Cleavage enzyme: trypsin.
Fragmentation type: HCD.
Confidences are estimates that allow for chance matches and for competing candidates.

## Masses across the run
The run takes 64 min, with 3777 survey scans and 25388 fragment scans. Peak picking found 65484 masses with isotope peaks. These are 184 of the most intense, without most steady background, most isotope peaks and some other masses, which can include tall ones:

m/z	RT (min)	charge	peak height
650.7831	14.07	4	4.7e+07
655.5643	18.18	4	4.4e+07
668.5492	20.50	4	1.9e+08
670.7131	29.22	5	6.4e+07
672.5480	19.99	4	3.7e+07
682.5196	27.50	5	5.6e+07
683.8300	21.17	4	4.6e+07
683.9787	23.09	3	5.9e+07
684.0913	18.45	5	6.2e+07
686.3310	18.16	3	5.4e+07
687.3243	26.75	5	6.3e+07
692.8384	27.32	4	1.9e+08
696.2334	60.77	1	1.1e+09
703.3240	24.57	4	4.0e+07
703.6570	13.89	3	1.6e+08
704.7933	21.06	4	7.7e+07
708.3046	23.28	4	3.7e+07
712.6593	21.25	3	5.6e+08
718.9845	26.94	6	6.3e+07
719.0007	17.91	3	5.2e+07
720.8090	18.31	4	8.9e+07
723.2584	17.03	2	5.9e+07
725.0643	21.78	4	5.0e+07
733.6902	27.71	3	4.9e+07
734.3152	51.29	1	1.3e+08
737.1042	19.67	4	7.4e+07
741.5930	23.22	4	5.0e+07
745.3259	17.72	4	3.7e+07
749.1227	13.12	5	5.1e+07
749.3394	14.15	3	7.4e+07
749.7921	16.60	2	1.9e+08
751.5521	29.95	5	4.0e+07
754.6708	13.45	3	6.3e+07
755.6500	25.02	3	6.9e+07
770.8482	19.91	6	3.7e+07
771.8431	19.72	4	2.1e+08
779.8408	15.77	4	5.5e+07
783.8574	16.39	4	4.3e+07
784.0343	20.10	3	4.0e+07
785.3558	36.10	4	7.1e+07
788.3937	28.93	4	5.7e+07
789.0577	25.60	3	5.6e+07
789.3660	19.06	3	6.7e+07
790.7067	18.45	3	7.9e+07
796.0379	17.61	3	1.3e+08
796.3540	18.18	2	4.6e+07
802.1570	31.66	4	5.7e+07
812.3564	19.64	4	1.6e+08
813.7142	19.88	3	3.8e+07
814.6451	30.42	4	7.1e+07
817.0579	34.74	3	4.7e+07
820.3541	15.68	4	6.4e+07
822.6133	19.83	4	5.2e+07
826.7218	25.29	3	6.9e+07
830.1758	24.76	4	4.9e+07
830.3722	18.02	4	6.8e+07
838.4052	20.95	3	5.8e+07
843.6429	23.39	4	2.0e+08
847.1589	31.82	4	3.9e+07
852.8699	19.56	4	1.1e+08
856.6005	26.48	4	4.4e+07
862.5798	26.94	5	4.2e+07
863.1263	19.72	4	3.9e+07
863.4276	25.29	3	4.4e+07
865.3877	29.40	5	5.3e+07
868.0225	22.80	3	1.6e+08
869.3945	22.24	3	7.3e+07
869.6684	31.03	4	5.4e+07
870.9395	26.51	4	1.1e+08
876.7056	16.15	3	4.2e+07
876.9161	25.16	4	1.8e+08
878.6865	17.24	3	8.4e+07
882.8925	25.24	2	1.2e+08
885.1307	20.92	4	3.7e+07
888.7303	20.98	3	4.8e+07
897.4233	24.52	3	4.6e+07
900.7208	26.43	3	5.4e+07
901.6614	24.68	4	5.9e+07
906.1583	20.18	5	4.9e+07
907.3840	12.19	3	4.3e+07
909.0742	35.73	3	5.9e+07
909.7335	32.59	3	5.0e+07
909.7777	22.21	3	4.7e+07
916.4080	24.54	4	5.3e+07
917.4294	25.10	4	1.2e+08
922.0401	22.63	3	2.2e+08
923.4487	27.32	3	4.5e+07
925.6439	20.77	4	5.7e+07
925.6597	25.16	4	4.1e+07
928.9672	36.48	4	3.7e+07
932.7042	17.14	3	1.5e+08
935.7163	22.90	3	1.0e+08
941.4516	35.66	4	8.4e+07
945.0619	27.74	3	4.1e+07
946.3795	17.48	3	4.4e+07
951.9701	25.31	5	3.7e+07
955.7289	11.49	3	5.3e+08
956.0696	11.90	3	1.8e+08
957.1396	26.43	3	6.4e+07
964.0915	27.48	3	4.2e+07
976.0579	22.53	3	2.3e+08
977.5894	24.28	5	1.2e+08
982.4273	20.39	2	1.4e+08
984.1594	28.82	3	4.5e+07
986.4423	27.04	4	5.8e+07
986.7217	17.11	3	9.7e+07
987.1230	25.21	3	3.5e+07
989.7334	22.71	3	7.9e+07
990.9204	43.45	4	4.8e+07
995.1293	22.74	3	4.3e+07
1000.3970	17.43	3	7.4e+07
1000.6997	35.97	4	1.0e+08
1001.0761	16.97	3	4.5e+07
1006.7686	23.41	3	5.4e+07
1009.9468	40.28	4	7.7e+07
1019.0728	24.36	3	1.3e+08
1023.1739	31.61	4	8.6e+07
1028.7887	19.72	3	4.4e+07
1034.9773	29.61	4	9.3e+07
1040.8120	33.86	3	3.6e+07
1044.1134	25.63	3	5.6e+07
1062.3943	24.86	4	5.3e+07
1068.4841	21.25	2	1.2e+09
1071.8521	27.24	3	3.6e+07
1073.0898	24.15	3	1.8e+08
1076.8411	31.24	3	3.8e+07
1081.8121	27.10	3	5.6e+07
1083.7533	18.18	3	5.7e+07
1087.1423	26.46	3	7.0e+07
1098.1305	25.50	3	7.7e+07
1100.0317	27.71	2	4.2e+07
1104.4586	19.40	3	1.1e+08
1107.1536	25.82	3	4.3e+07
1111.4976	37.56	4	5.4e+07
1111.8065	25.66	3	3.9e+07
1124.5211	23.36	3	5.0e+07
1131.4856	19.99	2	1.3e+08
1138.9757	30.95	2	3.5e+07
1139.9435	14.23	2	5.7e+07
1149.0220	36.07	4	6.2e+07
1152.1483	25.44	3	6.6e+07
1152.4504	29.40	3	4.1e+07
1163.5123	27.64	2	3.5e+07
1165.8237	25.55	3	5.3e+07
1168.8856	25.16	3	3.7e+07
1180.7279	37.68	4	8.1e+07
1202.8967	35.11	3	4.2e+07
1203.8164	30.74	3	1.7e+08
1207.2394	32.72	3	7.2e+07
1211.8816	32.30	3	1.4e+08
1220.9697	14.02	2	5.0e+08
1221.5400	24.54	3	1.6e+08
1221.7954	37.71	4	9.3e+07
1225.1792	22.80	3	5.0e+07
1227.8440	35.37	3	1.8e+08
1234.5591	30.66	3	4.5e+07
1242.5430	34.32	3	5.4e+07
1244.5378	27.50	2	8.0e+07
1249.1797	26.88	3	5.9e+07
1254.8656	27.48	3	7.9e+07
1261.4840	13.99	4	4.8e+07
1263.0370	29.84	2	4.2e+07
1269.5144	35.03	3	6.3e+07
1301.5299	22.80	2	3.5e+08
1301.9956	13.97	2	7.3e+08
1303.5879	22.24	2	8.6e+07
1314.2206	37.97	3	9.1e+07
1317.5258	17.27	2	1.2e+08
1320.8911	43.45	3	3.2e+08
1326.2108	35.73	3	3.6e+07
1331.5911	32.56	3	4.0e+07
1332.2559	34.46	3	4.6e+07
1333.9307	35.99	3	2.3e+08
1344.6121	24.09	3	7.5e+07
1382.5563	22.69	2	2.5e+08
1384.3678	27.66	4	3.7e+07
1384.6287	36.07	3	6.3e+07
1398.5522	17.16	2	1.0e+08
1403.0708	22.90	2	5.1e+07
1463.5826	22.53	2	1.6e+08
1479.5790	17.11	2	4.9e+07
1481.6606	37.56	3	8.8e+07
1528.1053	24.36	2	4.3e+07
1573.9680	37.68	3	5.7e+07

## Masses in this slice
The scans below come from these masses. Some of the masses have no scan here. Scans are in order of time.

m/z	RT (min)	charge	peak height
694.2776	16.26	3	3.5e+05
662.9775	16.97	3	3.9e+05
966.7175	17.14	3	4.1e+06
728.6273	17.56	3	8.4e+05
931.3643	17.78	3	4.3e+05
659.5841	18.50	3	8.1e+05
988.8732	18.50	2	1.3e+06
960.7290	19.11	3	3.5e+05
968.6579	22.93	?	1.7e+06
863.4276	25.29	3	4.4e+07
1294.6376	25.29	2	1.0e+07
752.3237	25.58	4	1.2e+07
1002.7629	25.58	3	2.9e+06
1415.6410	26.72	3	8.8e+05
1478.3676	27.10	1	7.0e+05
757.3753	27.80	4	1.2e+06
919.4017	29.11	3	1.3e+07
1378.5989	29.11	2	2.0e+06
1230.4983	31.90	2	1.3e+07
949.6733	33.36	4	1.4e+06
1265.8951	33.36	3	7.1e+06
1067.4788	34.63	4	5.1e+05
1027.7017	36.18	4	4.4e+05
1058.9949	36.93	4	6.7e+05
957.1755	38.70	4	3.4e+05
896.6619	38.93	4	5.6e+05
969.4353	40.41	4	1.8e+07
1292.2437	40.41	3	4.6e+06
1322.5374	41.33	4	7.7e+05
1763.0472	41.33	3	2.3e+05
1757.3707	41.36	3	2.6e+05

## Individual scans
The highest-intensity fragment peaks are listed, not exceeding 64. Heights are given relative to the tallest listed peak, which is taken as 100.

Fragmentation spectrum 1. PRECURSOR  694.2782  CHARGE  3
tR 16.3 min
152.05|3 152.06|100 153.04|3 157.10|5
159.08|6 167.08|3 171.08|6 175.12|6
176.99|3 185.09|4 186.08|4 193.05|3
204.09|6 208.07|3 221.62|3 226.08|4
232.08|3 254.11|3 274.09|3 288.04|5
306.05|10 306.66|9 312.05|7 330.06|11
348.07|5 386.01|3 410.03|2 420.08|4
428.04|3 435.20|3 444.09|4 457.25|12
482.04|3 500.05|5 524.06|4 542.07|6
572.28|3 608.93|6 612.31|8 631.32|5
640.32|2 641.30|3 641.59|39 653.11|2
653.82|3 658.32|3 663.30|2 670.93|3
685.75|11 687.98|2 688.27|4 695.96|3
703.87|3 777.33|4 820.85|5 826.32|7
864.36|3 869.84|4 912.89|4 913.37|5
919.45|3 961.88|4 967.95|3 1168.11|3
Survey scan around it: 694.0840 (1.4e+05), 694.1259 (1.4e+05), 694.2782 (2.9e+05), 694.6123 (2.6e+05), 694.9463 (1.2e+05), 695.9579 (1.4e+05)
Rank 1: ASPSSPGRQDS[+79.9663]DEDDGPQR
Assignment confidence: moderate
Could also be: n/a
Peaks accounted for: {"159.08": "b2", "175.12": "y1", "457.25": "y4", "572.28": "y5", "641.59": "y17+++", "688.27": "precursor-H2O+++", "777.33": "y14-H3PO4++", "820.85": "y15-H3PO4++", "826.32": "y14++", "864.36": "y16-H3PO4++", "869.84": "y15++", "912.89": "y17-H3PO4++", "961.88": "y17++"}

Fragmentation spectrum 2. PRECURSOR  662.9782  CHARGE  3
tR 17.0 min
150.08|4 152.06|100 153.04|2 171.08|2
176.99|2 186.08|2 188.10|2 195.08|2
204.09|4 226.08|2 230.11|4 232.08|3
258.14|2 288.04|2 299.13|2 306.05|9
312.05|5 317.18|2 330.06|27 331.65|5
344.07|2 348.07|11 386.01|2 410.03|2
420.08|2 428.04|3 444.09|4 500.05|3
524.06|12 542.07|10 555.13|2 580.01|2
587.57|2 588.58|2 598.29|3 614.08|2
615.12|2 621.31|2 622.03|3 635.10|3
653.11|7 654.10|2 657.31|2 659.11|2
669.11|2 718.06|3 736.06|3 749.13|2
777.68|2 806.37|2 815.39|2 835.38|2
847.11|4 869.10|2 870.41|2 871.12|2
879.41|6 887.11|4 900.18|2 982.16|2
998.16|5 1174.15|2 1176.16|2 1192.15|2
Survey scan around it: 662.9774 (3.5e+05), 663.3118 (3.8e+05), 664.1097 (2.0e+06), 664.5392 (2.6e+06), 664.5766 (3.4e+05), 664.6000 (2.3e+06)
Rank 1: TQEQC[+57.0215]VHNETKNELEK
Assignment confidence: low
Could also be: n/a
Peaks accounted for: {"230.11": "b2", "258.14": "y2-H2O", "621.31": "y10++", "657.31": "precursor-NH3+++", "806.37": "y13-NH3++", "870.41": "y14-H2O++", "879.41": "y14++"}

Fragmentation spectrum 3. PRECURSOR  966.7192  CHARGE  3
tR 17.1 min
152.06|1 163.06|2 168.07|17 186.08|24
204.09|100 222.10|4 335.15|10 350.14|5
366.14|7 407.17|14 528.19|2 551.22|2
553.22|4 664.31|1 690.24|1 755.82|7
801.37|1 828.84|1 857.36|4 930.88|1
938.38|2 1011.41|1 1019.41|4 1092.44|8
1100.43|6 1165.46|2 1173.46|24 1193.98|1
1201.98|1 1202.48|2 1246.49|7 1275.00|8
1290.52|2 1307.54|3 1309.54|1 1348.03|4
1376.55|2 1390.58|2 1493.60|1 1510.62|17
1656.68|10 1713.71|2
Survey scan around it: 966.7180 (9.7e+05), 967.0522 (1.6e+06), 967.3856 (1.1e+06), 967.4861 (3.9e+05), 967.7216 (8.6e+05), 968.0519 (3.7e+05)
Rank 1: SNSSMHITDC[+57.0215]R with an N-glycan of about 1591 Da, composition not settled
Assignment confidence: high
Could also be: n/a
Peaks accounted for: {"168.07": "oxonium HexNAc-2H2O", "186.08": "oxonium HexNAc-H2O", "204.09": "oxonium HexNAc", "335.15": "y2", "366.14": "oxonium HexHexNAc", "528.19": "oxonium Hex2HexNAc", "551.22": "y4", "664.31": "y5", "755.82": "Y1++", "801.37": "y6", "828.84": "Y1+Fuc++", "857.36": "Y2++", "938.38": "Y3++", "1019.41": "Y4++", "1100.43": "Y5++", "1307.54": "Y0", "1510.62": "Y1", "1656.68": "Y1+Fuc", "1713.71": "Y2"}

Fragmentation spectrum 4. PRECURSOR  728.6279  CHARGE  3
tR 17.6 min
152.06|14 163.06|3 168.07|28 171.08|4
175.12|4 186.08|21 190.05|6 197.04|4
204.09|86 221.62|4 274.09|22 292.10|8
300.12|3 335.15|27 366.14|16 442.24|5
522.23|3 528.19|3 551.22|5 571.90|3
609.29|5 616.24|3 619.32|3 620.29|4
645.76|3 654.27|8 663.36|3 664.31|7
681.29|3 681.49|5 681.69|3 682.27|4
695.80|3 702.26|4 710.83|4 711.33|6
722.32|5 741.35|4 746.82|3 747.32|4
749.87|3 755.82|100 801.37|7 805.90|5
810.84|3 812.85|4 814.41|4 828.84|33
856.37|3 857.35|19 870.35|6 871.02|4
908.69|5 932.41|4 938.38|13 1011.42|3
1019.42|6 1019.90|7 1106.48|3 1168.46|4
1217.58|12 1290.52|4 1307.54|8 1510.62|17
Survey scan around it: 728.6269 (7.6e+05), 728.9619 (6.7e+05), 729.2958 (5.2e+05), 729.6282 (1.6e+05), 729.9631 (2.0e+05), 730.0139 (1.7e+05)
Rank 1: SNSSMHITDC[+57.0215]R carrying about 876 Da of N-glycan of unsettled composition
Assignment confidence: high
Could also be: n/a
Peaks accounted for: {"168.07": "oxonium HexNAc-2H2O", "175.12": "y1", "186.08": "oxonium HexNAc-H2O", "204.09": "oxonium HexNAc", "335.15": "y2", "366.14": "oxonium HexHexNAc", "528.19": "oxonium Hex2HexNAc", "551.22": "y4", "571.90": "Y2+++", "654.27": "Y0++", "664.31": "y5", "755.82": "Y1++", "801.37": "y6", "828.84": "Y1+Fuc++", "857.35": "Y2++", "932.41": "y7", "938.38": "Y3++", "1106.48": "y9", "1307.54": "Y0", "1510.62": "Y1"}

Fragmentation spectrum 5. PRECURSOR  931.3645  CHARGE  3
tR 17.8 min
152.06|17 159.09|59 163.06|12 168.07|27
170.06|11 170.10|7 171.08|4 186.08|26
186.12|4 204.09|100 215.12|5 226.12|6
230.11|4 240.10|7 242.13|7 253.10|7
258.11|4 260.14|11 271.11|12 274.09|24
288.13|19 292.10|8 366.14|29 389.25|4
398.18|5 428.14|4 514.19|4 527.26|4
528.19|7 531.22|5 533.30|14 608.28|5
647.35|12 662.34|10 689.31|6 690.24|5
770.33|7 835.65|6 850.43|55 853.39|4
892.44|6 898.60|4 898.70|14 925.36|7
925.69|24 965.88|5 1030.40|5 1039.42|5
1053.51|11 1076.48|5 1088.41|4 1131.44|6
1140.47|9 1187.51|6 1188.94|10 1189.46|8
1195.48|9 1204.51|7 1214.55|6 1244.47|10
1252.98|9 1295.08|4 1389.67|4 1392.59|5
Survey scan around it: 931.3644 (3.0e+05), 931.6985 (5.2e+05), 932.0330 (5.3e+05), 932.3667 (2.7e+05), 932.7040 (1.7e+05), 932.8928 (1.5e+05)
Rank 1: WTQDSDENEQEQQS[+79.9663]DTEEGSNKK
Assignment confidence: high
Could also be: n/a
Peaks accounted for: {"159.09": "imm. W", "260.14": "a2", "288.13": "b2", "389.25": "y3", "398.18": "b3-H2O", "514.19": "b4-NH3", "531.22": "b4", "533.30": "y5", "662.34": "y6", "835.65": "y21+++", "892.44": "y8", "898.70": "precursor-H3PO4+++", "925.36": "precursor-H2O+++", "925.69": "precursor-NH3+++", "965.88": "y16++", "1030.40": "y17++", "1076.48": "y10-H3PO4", "1131.44": "y19++", "1188.94": "y20++", "1244.47": "y21-NH3++", "1252.98": "y21++"}

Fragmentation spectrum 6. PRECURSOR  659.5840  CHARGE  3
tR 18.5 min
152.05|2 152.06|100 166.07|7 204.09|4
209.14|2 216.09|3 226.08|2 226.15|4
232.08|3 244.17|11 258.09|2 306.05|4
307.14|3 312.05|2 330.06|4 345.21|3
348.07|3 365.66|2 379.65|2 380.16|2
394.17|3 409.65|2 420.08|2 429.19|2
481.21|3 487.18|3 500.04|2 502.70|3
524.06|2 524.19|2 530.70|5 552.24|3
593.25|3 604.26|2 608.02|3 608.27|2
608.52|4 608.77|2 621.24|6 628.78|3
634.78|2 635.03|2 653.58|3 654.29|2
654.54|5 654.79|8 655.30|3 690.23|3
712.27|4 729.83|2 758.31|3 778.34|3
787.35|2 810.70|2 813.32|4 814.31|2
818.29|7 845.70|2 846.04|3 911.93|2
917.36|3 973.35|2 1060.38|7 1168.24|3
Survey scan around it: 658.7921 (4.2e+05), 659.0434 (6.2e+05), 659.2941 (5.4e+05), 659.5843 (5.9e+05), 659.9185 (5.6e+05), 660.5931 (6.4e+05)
Rank 1: PNC[+57.0215]SC[+57.0215]AAGVSC[+57.0215]TC[+57.0215]ASSC[+57.0215]K
Assignment confidence: very high
Could also be: n/a
Peaks accounted for: {"307.14": "y2", "394.17": "y3", "481.21": "y4", "487.18": "y8++", "530.70": "y9++", "552.24": "y5", "653.58": "precursor-H2O+++", "690.23": "b6", "712.27": "y6", "813.32": "y7", "818.29": "b8", "917.36": "b9", "973.35": "y8", "1060.38": "y9"}

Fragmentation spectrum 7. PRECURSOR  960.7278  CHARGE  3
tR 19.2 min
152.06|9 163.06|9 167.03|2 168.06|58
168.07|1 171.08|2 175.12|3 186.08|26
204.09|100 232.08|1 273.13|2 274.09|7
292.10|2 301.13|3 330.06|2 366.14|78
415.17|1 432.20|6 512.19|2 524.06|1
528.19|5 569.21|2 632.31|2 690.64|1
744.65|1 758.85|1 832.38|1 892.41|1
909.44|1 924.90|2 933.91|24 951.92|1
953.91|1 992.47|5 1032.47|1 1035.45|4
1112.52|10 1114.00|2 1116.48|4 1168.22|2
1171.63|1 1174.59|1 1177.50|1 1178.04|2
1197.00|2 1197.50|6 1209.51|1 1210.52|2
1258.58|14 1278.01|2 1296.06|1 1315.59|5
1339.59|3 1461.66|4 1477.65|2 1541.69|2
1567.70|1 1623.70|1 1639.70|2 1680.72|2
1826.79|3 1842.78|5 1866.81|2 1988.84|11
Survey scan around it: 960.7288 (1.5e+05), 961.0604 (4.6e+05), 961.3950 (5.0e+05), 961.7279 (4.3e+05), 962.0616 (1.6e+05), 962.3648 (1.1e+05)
Rank 1: HYTNSSQDVTVPC[+57.0215]R with an N-glycan of about 1216 Da, composition not settled
Assignment confidence: high
Could also be: n/a
Peaks accounted for: {"168.06": "oxonium HexNAc-2H2O", "175.12": "y1", "186.08": "oxonium HexNAc-H2O", "204.09": "oxonium HexNAc", "273.13": "a2", "301.13": "b2", "366.14": "oxonium HexHexNAc", "415.17": "y3-NH3", "432.20": "y3", "528.19": "oxonium Hex2HexNAc", "632.31": "y5", "690.64": "Y2+++", "744.65": "Y3+++", "832.38": "Y0++", "933.91": "Y1++", "1035.45": "Y2++", "1116.48": "b10-NH3", "1197.50": "Y4++", "1866.81": "Y1"}

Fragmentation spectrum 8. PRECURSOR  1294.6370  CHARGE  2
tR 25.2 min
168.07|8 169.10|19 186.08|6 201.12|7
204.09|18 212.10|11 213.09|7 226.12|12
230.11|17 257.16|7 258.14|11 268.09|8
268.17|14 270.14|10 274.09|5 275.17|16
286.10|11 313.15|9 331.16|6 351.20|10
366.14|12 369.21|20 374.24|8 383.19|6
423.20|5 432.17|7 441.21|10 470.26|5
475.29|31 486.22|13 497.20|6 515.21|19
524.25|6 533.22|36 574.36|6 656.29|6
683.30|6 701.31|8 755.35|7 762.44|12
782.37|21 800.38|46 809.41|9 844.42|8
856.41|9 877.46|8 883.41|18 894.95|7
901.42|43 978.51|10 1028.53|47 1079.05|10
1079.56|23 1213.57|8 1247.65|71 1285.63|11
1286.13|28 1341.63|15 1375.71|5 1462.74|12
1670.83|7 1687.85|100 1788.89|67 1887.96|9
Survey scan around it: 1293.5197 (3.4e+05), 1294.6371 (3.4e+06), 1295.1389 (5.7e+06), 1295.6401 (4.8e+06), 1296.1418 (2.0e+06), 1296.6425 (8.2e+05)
Rank 1: DSTQTPAVTPQSQPATTDSTVTVQK
Assignment confidence: very high
Could also be: n/a
Peaks accounted for: {"169.10": "internal-PA", "201.12": "internal-VT", "212.10": "internal-TQ-H2O", "226.12": "internal-PQ", "230.11": "internal-TQ", "257.16": "y2-H2O", "258.14": "y2-NH3", "268.17": "internal-PAV", "270.14": "internal-TPA", "275.17": "y2", "286.10": "b3-H2O", "313.15": "internal-PQS", "331.16": "internal-TQT", "369.21": "internal-TPAV", "374.24": "y3", "432.17": "b4", "441.21": "internal-PQSQ", "475.29": "y4", "486.22": "internal-PATTD", "515.21": "b5-H2O", "533.22": "b5", "574.36": "y5", "683.30": "b7-H2O", "701.31": "b7", "762.44": "y7", "782.37": "b8-H2O", "800.38": "b8", "844.42": "y16++", "877.46": "y8", "883.41": "b9-H2O", "894.95": "y17++", "901.42": "b9", "978.51": "y9", "1028.53": "y20++", "1079.05": "y21++", "1079.56": "y10", "1213.57": "b12", "1247.65": "y12", "1285.63": "precursor-H2O++", "1286.13": "precursor-NH3++", "1341.63": "b13", "1375.71": "y13", "1462.74": "y14", "1670.83": "y16-NH3", "1687.85": "y16", "1788.89": "y17", "1887.96": "y18"}

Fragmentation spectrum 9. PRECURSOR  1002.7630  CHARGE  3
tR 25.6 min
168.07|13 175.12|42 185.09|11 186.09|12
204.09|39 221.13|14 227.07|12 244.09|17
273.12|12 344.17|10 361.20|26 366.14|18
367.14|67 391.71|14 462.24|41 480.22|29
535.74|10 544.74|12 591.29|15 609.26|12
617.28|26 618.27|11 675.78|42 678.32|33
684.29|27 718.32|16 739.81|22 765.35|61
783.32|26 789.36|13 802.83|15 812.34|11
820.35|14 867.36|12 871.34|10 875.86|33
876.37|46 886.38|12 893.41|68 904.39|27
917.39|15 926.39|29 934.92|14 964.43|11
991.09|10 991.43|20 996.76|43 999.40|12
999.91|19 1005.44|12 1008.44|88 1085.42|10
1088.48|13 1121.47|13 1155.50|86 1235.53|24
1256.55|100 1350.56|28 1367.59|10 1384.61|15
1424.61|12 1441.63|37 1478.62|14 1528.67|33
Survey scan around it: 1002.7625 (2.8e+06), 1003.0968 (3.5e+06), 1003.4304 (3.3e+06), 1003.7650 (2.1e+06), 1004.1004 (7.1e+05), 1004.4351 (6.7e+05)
Rank 1: DNHIHTADTTEDQSGQTFDQSSETWR
Assignment confidence: very high
Could also be: n/a
Peaks accounted for: {"175.12": "y1", "186.09": "internal-GQ", "244.09": "internal-DQ", "273.12": "internal-QSG", "344.17": "y2-NH3", "361.20": "y2", "367.14": "b3", "462.24": "y3", "480.22": "b4", "544.74": "b10-H2O++", "591.29": "y4", "609.26": "b11-H2O++", "617.28": "b5", "618.27": "b11++", "675.78": "b12++", "678.32": "y5", "684.29": "y11-NH3++", "718.32": "b6", "739.81": "b13++", "765.35": "y6", "783.32": "b14++", "789.36": "b7", "802.83": "b15-H2O++", "820.35": "y14-NH3++", "867.36": "b16-NH3++", "875.86": "b16++", "886.38": "y15++", "893.41": "y7", "904.39": "b8", "917.39": "b17-H2O++", "926.39": "b17++", "964.43": "y25+++", "996.76": "precursor-H2O+++", "1005.44": "b9", "1008.44": "y8", "1088.48": "b10-H2O", "1121.47": "b20++", "1155.50": "y9", "1235.53": "b11", "1256.55": "y10", "1350.56": "b12", "1367.59": "y11-NH3", "1384.61": "y11", "1424.61": "y12-NH3", "1441.63": "y12", "1478.62": "b13", "1528.67": "y13"}

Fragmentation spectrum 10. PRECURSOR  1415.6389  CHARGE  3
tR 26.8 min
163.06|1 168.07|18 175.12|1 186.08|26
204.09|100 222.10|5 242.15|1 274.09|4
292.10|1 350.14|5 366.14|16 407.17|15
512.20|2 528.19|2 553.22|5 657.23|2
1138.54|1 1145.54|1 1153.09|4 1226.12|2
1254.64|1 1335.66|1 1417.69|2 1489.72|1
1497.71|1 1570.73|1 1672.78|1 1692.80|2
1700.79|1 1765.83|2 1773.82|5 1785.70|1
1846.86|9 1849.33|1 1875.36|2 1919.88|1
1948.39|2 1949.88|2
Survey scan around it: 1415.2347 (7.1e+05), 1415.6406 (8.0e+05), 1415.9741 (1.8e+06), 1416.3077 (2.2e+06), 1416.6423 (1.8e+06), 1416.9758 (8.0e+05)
Rank 1: not identified

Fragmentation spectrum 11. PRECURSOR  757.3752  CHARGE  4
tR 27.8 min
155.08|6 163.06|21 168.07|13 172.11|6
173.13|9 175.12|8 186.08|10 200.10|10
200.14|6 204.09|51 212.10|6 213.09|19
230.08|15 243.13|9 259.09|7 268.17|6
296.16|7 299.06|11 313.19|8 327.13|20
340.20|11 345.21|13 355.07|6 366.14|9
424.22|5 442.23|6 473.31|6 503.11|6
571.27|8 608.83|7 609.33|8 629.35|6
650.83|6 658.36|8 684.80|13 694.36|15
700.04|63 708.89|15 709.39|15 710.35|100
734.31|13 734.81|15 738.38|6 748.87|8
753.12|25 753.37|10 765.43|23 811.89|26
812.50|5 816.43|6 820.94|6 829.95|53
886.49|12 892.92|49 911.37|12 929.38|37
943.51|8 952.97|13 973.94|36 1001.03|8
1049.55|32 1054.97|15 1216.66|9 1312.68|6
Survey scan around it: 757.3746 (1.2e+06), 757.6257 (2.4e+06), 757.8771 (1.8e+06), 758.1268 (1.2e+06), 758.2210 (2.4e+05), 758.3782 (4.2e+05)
Rank 1: QAIEEEGGDPDNIELTVSTDTPNKKPTK
Assignment confidence: very high
Could also be: n/a
Peaks accounted for: {"172.11": "a2", "200.10": "b2", "212.10": "internal-PN", "213.09": "internal-DP", "230.08": "internal-DN", "243.13": "internal-IE", "259.09": "internal-EE", "296.16": "b3-NH3", "313.19": "b3", "327.13": "internal-PDN", "340.20": "internal-PNK", "345.21": "y3", "424.22": "b4-H2O", "442.23": "b4", "473.31": "y4", "571.27": "b5", "608.83": "y11++", "609.33": "y11++ isotope", "629.35": "y17+++", "658.36": "y12++", "700.04": "y19+++", "708.89": "y13++", "709.39": "y13++ isotope", "738.38": "y20+++", "753.12": "precursor-NH3++++", "753.37": "precursor-NH3++++ isotope", "765.43": "y14++", "812.50": "y7", "820.94": "y15-H2O++", "829.95": "y15++", "886.49": "y16++", "911.37": "b9-H2O", "929.38": "b9", "943.51": "y17++", "1001.03": "y18++", "1049.55": "y19++", "1216.66": "y11"}

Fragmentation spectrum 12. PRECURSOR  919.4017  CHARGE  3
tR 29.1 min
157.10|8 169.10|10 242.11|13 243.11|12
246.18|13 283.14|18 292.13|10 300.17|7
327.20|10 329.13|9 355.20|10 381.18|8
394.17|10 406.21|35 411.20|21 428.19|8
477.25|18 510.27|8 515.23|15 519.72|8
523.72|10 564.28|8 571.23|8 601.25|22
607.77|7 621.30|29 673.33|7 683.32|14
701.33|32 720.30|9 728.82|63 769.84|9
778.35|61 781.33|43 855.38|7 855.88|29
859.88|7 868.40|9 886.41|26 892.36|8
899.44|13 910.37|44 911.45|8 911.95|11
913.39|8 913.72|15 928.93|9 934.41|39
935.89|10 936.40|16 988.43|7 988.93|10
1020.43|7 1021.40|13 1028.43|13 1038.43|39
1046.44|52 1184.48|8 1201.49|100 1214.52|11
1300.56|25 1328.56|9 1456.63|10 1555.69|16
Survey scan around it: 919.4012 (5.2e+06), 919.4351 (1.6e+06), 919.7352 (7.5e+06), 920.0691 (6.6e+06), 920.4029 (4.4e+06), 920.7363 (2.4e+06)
Rank 1: SPGLC[+57.0215]SVGQC[+57.0215]PANQVYQEC[+57.0215]GSAC[+57.0215]VK
Assignment confidence: very high
Could also be: n/a
Peaks accounted for: {"157.10": "a2", "169.10": "internal-PA", "242.11": "b3", "243.11": "internal-NQ", "246.18": "y2", "283.14": "internal-PAN", "292.13": "internal-YQ", "327.20": "a4", "329.13": "internal-C[+57.0215]PA", "355.20": "b4", "406.21": "y3", "411.20": "internal-PANQ", "428.19": "internal-PGLC[+57.0215]", "477.25": "y4", "510.27": "internal-PANQV", "515.23": "b5", "519.72": "y9++", "564.28": "y5", "601.25": "y10++", "621.30": "y6", "673.33": "a7", "683.32": "b7-H2O", "701.33": "b7", "781.33": "y7", "855.88": "y15++", "868.40": "b9-H2O", "886.41": "b9", "892.36": "y8-H2O", "910.37": "y8", "913.39": "precursor-H2O+++", "913.72": "precursor-NH3+++", "935.89": "y16++", "936.40": "y16++ isotope", "1020.43": "y9-H2O", "1021.40": "y9-NH3", "1028.43": "y18++", "1038.43": "y9", "1046.44": "b10", "1201.49": "y10", "1214.52": "b12", "1300.56": "y11", "1328.56": "b13", "1456.63": "b14", "1555.69": "b15"}

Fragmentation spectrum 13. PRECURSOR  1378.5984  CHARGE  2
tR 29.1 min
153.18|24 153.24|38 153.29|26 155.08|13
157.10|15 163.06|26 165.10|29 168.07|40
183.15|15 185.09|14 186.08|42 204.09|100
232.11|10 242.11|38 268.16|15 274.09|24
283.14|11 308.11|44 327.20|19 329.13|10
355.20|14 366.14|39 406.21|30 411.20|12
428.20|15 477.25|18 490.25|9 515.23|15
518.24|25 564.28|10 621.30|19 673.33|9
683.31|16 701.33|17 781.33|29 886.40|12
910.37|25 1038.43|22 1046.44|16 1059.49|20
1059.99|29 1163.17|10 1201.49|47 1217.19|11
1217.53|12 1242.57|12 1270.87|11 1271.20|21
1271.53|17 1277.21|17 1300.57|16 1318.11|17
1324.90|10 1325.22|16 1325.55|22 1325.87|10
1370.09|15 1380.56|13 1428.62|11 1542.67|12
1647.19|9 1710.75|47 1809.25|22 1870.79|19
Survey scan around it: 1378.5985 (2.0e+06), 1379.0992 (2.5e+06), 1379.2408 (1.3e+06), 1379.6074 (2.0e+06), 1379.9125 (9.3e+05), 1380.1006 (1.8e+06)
Same neutral mass as scan 12, in a different charge state and at about the same time. Shared peaks include scan 12's y4, y5, y6, y7, y8, y9, y10 and y11.
Rank 1: SPGLC[+57.0215]SVGQC[+57.0215]PANQVYQEC[+57.0215]GSAC[+57.0215]VK
Assignment confidence: very high
Could also be: n/a
Peaks accounted for: {"157.10": "a2", "185.09": "b2", "242.11": "b3", "268.16": "internal-PGL", "283.14": "internal-PAN", "327.20": "a4", "329.13": "internal-C[+57.0215]PA", "355.20": "b4", "406.21": "y3", "411.20": "internal-PANQ", "428.20": "internal-PGLC[+57.0215]", "477.25": "y4", "515.23": "b5", "564.28": "y5", "621.30": "y6", "673.33": "a7", "683.31": "b7-H2O", "701.33": "b7", "781.33": "y7", "886.40": "b9", "910.37": "y8", "1038.43": "y9", "1046.44": "b10", "1201.49": "y10", "1300.57": "y11", "1370.09": "precursor-NH3++", "1428.62": "y12", "1542.67": "y13", "1710.75": "y15", "1870.79": "y16"}

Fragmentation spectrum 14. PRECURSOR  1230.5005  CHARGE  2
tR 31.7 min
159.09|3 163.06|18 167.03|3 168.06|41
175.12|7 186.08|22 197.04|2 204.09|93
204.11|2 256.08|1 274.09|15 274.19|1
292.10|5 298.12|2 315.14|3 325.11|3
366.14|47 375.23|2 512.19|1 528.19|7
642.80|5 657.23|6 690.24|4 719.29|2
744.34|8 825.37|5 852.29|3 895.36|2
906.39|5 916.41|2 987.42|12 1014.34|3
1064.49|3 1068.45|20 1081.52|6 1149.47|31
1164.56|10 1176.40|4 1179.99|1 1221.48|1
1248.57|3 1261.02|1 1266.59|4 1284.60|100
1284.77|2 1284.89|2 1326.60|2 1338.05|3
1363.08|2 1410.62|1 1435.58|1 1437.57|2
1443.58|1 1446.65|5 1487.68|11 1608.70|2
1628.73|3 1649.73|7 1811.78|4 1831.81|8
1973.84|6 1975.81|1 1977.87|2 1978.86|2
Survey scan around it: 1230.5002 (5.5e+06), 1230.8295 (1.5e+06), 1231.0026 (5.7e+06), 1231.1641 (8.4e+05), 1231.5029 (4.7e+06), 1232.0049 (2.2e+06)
Rank 1: WQMNFTVR carrying about 1378 Da of N-glycan of unsettled composition
Assignment confidence: high
Could also be: n/a
Peaks accounted for: {"159.09": "imm. W", "168.06": "oxonium HexNAc-2H2O", "175.12": "y1", "186.08": "oxonium HexNAc-H2O", "204.09": "oxonium HexNAc", "274.19": "y2", "298.12": "b2-NH3", "315.14": "b2", "366.14": "oxonium HexHexNAc", "375.23": "y3", "528.19": "oxonium Hex2HexNAc", "642.80": "Y1++", "744.34": "Y2++", "825.37": "Y3++", "906.39": "Y4++", "987.42": "Y5++", "1081.52": "Y0", "1284.60": "Y1", "1487.68": "Y2", "1649.73": "Y3", "1811.78": "Y4", "1973.84": "Y5"}

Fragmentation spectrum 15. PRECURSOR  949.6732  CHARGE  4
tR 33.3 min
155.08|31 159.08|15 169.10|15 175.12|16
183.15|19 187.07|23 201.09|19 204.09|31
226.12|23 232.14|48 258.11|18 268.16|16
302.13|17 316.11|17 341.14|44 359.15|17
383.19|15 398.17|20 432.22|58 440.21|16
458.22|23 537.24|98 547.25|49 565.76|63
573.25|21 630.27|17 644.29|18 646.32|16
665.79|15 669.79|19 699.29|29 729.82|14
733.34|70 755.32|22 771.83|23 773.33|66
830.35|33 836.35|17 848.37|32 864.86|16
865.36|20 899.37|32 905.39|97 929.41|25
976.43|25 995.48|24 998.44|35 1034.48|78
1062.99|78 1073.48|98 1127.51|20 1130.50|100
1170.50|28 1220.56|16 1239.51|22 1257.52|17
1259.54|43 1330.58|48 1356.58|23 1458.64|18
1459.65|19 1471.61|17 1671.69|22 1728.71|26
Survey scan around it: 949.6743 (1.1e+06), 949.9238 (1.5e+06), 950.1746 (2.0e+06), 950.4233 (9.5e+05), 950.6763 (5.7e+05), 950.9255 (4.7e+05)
Rank 1: VGDSVDAEGPAGDSVDAEGPLGDNIQAEGPAGDSVDAEGR
Assignment confidence: very high
Could also be: n/a
Peaks accounted for: {"155.08": "internal-GP", "159.08": "internal-DA-CO", "169.10": "internal-PA", "175.12": "y1", "187.07": "internal-DA", "201.09": "internal-AE", "226.12": "internal-GPA", "232.14": "y2", "258.11": "internal-AEG", "268.16": "internal-GPL", "302.13": "internal-DSV", "316.11": "internal-DAE", "341.14": "b4-H2O", "359.15": "b4", "383.19": "internal-PLGD", "432.22": "y4", "440.21": "b5-H2O", "458.22": "b5", "537.24": "y11++", "547.25": "y5", "565.76": "y12++", "573.25": "b6", "630.27": "y13++", "644.29": "b7", "646.32": "y6", "665.79": "y14++", "729.82": "y15++", "733.34": "y7", "755.32": "b8-H2O", "773.33": "b8", "830.35": "b9", "848.37": "y8", "905.39": "y9", "929.41": "y19++", "976.43": "y10", "998.44": "b11", "1034.48": "y21++", "1062.99": "y22++", "1073.48": "y11", "1127.51": "y23++", "1130.50": "y12", "1239.51": "b14-H2O", "1257.52": "b14", "1259.54": "y13", "1330.58": "y14", "1356.58": "b15", "1458.64": "y15", "1459.65": "y15 isotope", "1471.61": "b16", "1671.69": "b18", "1728.71": "b19"}

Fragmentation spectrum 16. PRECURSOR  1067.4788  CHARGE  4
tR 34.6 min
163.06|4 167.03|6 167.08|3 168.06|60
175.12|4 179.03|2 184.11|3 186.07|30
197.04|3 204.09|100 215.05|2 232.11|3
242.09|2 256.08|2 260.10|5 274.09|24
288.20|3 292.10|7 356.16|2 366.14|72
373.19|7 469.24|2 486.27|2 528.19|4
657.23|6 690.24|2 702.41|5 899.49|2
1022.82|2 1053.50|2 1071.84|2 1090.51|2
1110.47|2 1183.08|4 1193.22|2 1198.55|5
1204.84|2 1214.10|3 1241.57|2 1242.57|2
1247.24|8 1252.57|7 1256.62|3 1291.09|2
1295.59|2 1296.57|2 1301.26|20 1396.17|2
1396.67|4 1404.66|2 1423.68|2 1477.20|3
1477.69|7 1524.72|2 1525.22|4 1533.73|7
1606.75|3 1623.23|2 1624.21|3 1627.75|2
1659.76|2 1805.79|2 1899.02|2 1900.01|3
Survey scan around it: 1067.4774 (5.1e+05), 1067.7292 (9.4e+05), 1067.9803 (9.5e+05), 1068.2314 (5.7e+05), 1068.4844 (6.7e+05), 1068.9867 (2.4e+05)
Rank 1: QMLIVITDGESHDHDQLNDTALELR with an N-glycan of about 1404 Da, composition not settled
Assignment confidence: high
Could also be: n/a
Peaks accounted for: {"168.06": "oxonium HexNAc-2H2O", "175.12": "y1", "186.07": "oxonium HexNAc-H2O", "204.09": "oxonium HexNAc", "232.11": "a2", "242.09": "b2-H2O", "260.10": "b2", "288.20": "y2", "356.16": "b3-NH3", "366.14": "oxonium HexHexNAc", "373.19": "b3", "469.24": "b4-NH3", "486.27": "b4", "528.19": "oxonium Hex2HexNAc", "702.41": "y6", "1022.82": "Y1+++", "1090.51": "Y2+++", "1198.55": "Y4+++", "1252.57": "Y5+++", "1533.73": "Y1++", "1606.75": "Y1+Fuc++", "1659.76": "y14-NH3"}

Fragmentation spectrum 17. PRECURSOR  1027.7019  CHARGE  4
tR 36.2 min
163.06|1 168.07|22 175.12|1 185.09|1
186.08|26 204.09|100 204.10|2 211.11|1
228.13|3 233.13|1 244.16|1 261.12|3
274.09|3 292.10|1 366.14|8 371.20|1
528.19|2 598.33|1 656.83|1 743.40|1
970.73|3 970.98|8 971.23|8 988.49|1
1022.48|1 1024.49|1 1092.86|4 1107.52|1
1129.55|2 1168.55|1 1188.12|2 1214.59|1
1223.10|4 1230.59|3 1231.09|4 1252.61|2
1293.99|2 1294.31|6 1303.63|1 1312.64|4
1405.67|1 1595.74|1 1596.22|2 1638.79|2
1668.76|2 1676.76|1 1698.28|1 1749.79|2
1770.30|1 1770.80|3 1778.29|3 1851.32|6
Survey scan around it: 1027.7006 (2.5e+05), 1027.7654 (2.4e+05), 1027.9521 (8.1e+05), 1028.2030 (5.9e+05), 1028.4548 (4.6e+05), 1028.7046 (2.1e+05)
Rank 1: no confident match

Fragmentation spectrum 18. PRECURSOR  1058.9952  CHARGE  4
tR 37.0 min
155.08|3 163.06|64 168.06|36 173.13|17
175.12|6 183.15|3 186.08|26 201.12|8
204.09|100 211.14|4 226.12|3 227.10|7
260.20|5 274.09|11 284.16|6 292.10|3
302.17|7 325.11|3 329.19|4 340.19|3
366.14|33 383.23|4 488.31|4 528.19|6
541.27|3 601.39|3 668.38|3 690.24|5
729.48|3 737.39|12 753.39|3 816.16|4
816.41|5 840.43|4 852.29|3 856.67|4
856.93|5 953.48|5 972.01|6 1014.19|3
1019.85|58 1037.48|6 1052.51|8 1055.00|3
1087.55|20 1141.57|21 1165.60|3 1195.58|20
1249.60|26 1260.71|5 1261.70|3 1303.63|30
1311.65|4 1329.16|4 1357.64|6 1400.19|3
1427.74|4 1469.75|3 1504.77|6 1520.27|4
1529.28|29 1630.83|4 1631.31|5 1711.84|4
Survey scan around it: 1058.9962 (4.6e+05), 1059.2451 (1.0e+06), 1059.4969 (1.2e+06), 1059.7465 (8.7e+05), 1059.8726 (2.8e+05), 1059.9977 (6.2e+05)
Rank 1: SITVTLGAHNITEEEDTWQKLEVIK, glycosylated (about 1378 Da of glycan, composition uncertain)
Assignment confidence: high
Could also be: n/a
Peaks accounted for: {"168.06": "oxonium HexNAc-2H2O", "173.13": "a2", "186.08": "oxonium HexNAc-H2O", "201.12": "b2", "204.09": "oxonium HexNAc", "260.20": "y2", "284.16": "b3-H2O", "302.17": "b3", "366.14": "oxonium HexHexNAc", "383.23": "b4-H2O", "488.31": "y4", "528.19": "oxonium Hex2HexNAc", "601.39": "y5", "729.48": "y6", "1019.85": "Y1+++", "1087.55": "Y2+++", "1141.57": "Y3+++", "1195.58": "Y4+++", "1249.60": "Y5+++", "1427.74": "Y0++", "1529.28": "Y1++", "1630.83": "Y2++", "1711.84": "Y3++"}

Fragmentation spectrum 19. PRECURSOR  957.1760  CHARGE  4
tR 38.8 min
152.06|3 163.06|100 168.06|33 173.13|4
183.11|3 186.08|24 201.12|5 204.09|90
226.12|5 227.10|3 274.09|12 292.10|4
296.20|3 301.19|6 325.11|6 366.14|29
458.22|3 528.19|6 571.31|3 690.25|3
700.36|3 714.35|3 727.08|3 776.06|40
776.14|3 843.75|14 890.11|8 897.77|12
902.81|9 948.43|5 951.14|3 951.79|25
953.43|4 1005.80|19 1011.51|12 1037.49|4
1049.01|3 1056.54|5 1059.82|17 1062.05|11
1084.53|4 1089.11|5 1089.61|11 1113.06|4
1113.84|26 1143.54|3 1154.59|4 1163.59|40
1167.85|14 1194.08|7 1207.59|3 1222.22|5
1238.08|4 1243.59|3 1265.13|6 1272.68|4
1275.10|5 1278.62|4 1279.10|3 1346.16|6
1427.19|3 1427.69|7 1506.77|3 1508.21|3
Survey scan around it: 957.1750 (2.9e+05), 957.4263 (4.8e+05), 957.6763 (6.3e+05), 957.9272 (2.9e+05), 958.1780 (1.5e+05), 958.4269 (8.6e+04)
Rank 1: VDKDLQSLEDILHQVENK plus an N-glycan near 1703 Da; its composition is open
Assignment confidence: high
Could also be: n/a
Peaks accounted for: {"168.06": "oxonium HexNAc-2H2O", "173.13": "internal-SL-CO", "183.11": "internal-SL-H2O", "186.08": "oxonium HexNAc-H2O", "201.12": "internal-SL", "204.09": "oxonium HexNAc", "366.14": "oxonium HexHexNAc", "458.22": "b4", "528.19": "oxonium Hex2HexNAc", "571.31": "b5", "776.06": "Y1+++", "843.75": "Y2+++", "897.77": "Y3+++", "951.79": "Y4+++", "1005.80": "Y5+++", "1011.51": "b9-NH3", "1062.05": "Y0++", "1143.54": "b10", "1163.59": "Y1++", "1207.59": "y10-NH3", "1265.13": "Y2++", "1346.16": "Y3++", "1427.19": "Y4++", "1427.69": "Y4++ isotope", "1506.77": "b13", "1508.21": "Y5++"}

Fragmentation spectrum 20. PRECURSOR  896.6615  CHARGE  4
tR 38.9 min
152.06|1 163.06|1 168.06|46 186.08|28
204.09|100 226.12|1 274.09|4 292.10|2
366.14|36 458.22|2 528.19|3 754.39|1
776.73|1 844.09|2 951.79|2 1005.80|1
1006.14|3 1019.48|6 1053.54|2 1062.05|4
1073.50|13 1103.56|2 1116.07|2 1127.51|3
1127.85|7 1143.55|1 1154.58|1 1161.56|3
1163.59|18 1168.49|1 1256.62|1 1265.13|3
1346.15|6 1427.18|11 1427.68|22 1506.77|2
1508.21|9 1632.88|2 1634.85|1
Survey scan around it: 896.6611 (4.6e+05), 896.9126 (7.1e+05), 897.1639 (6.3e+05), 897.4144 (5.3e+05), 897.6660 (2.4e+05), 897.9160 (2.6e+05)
Rank 1: VDKDLQSLEDILHQVENK carrying about 1461 Da of N-glycan of unsettled composition
Assignment confidence: high
Could also be: n/a
Peaks accounted for: {"168.06": "oxonium HexNAc-2H2O", "186.08": "oxonium HexNAc-H2O", "204.09": "oxonium HexNAc", "366.14": "oxonium HexHexNAc", "458.22": "b4", "528.19": "oxonium Hex2HexNAc", "754.39": "y6", "951.79": "Y4+++", "1005.80": "Y5+++", "1006.14": "Y5+++ isotope", "1062.05": "Y0++", "1143.55": "b10", "1163.59": "Y1++", "1256.62": "b11", "1265.13": "Y2++", "1346.15": "Y3++", "1427.18": "Y4++", "1427.68": "Y4++ isotope", "1506.77": "b13", "1508.21": "Y5++", "1634.85": "b14"}

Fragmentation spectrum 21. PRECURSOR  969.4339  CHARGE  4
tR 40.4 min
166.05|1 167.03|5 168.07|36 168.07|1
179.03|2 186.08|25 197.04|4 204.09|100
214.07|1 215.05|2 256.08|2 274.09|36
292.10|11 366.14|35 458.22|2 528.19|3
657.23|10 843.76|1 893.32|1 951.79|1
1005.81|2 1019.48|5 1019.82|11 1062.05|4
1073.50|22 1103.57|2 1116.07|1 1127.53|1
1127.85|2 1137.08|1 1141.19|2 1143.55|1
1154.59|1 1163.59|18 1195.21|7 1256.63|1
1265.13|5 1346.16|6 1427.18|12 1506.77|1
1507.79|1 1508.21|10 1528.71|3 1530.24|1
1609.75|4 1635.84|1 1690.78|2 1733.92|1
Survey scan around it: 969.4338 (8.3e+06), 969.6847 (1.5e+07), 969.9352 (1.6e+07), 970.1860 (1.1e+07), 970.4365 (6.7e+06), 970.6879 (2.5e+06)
Rank 1: VDKDLQSLEDILHQVEN[+1751.6242]K
Assignment confidence: high
Could also be: n/a
Peaks accounted for: {"168.07": "oxonium HexNAc-2H2O", "186.08": "oxonium HexNAc-H2O", "204.09": "oxonium HexNAc", "274.09": "oxonium NeuAc-H2O", "292.10": "oxonium NeuAc", "366.14": "oxonium HexHexNAc", "458.22": "b4", "528.19": "oxonium Hex2HexNAc", "657.23": "oxonium HexHexNAcNeuAc", "843.76": "Y2+++", "951.79": "Y4+++", "1005.81": "Y5+++", "1062.05": "Y0++", "1143.55": "b10", "1163.59": "Y1++", "1256.63": "b11", "1265.13": "Y2++", "1346.16": "Y3++", "1427.18": "Y4++", "1506.77": "b13", "1507.79": "b13 isotope", "1508.21": "Y5++", "1733.92": "b15"}

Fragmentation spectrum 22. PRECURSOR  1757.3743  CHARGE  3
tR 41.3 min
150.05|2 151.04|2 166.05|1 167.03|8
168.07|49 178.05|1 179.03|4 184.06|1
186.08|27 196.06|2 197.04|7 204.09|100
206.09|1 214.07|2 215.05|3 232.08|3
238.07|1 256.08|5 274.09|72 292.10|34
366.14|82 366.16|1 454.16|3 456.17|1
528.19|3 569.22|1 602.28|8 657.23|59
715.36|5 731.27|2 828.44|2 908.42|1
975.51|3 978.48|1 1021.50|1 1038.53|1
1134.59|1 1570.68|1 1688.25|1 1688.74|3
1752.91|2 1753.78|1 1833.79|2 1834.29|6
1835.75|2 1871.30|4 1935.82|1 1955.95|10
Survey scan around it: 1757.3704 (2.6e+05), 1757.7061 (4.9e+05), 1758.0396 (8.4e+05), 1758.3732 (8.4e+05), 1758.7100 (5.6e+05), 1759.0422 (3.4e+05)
Rank 1: not identified

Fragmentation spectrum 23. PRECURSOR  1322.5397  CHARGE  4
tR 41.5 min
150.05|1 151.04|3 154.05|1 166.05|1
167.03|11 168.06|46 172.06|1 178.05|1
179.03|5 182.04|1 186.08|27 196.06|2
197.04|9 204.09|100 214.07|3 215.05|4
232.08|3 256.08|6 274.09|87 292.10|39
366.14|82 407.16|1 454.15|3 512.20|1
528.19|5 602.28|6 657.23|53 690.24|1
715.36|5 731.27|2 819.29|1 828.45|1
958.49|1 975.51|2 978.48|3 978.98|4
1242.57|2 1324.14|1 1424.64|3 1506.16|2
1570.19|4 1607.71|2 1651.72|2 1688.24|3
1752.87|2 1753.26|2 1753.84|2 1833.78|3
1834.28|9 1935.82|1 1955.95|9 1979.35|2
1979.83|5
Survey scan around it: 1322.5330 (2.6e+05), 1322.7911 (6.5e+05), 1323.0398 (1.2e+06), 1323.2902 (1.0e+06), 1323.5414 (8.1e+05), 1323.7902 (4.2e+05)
Rank 1: YTGN[+3534.2430]ASALFILPDQDK
Assignment confidence: high
Could also be: n/a
Peaks accounted for: {"168.06": "oxonium HexNAc-2H2O", "186.08": "oxonium HexNAc-H2O", "204.09": "oxonium HexNAc", "274.09": "oxonium NeuAc-H2O", "292.10": "oxonium NeuAc", "366.14": "oxonium HexHexNAc", "512.20": "oxonium HexHexNAcFuc", "528.19": "oxonium Hex2HexNAc", "602.28": "y5", "657.23": "oxonium HexHexNAcNeuAc", "715.36": "y6", "828.45": "y7", "958.49": "y8-NH3", "975.51": "y8", "978.48": "Y1++", "978.98": "Y1++ isotope", "1752.87": "Y0", "1955.95": "Y1"}

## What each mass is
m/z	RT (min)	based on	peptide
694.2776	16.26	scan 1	ASPSSPGRQDS[+79.9663]DEDDGPQR (uncertain)
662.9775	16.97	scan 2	TQEQC[+57.0215]VHNETKNELEK (only a guess)
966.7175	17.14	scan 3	SNSSMHITDC[+57.0215]R with an N-glycan of about 1591 Da, composition not settled
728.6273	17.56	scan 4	SNSSMHITDC[+57.0215]R plus an N-glycan near 876 Da; its composition is open
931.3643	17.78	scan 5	WTQDSDENEQEQQS[+79.9663]DTEEGSNKK
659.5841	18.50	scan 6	PNC[+57.0215]SC[+57.0215]AAGVSC[+57.0215]TC[+57.0215]ASSC[+57.0215]K
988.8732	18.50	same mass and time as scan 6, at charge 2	PNC[+57.0215]SC[+57.0215]AAGVSC[+57.0215]TC[+57.0215]ASSC[+57.0215]K
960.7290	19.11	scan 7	HYTNSSQDVTVPC[+57.0215]R with an N-glycan of about 1216 Da, composition not settled
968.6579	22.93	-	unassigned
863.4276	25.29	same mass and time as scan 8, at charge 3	DSTQTPAVTPQSQPATTDSTVTVQK
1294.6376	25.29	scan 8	DSTQTPAVTPQSQPATTDSTVTVQK
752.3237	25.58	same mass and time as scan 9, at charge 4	DNHIHTADTTEDQSGQTFDQSSETWR
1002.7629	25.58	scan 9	DNHIHTADTTEDQSGQTFDQSSETWR
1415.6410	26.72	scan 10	unassigned
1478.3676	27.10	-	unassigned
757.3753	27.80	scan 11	QAIEEEGGDPDNIELTVSTDTPNKKPTK
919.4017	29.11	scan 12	SPGLC[+57.0215]SVGQC[+57.0215]PANQVYQEC[+57.0215]GSAC[+57.0215]VK
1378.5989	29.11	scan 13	SPGLC[+57.0215]SVGQC[+57.0215]PANQVYQEC[+57.0215]GSAC[+57.0215]VK
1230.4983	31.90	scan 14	WQMNFTVR plus an N-glycan near 1378 Da; its composition is open
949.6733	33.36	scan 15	VGDSVDAEGPAGDSVDAEGPLGDNIQAEGPAGDSVDAEGR
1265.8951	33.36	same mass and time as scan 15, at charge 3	VGDSVDAEGPAGDSVDAEGPLGDNIQAEGPAGDSVDAEGR
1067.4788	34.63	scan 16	QMLIVITDGESHDHDQLNDTALELR with an N-glycan of about 1404 Da, composition not settled
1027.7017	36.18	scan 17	unassigned
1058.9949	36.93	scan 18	SITVTLGAHNITEEEDTWQKLEVIK carrying about 1378 Da of N-glycan of unsettled composition
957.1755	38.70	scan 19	VDKDLQSLEDILHQVENK, glycosylated (about 1703 Da of glycan, composition uncertain)
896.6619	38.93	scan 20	VDKDLQSLEDILHQVENK carrying about 1461 Da of N-glycan of unsettled composition
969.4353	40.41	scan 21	VDKDLQSLEDILHQVEN[+1751.6242]K
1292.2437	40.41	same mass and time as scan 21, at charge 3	VDKDLQSLEDILHQVEN[+1751.6242]K
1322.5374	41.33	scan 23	YTGN[+3534.2430]ASALFILPDQDK
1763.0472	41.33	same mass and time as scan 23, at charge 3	YTGN[+3534.2430]ASALFILPDQDK
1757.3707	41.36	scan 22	unassigned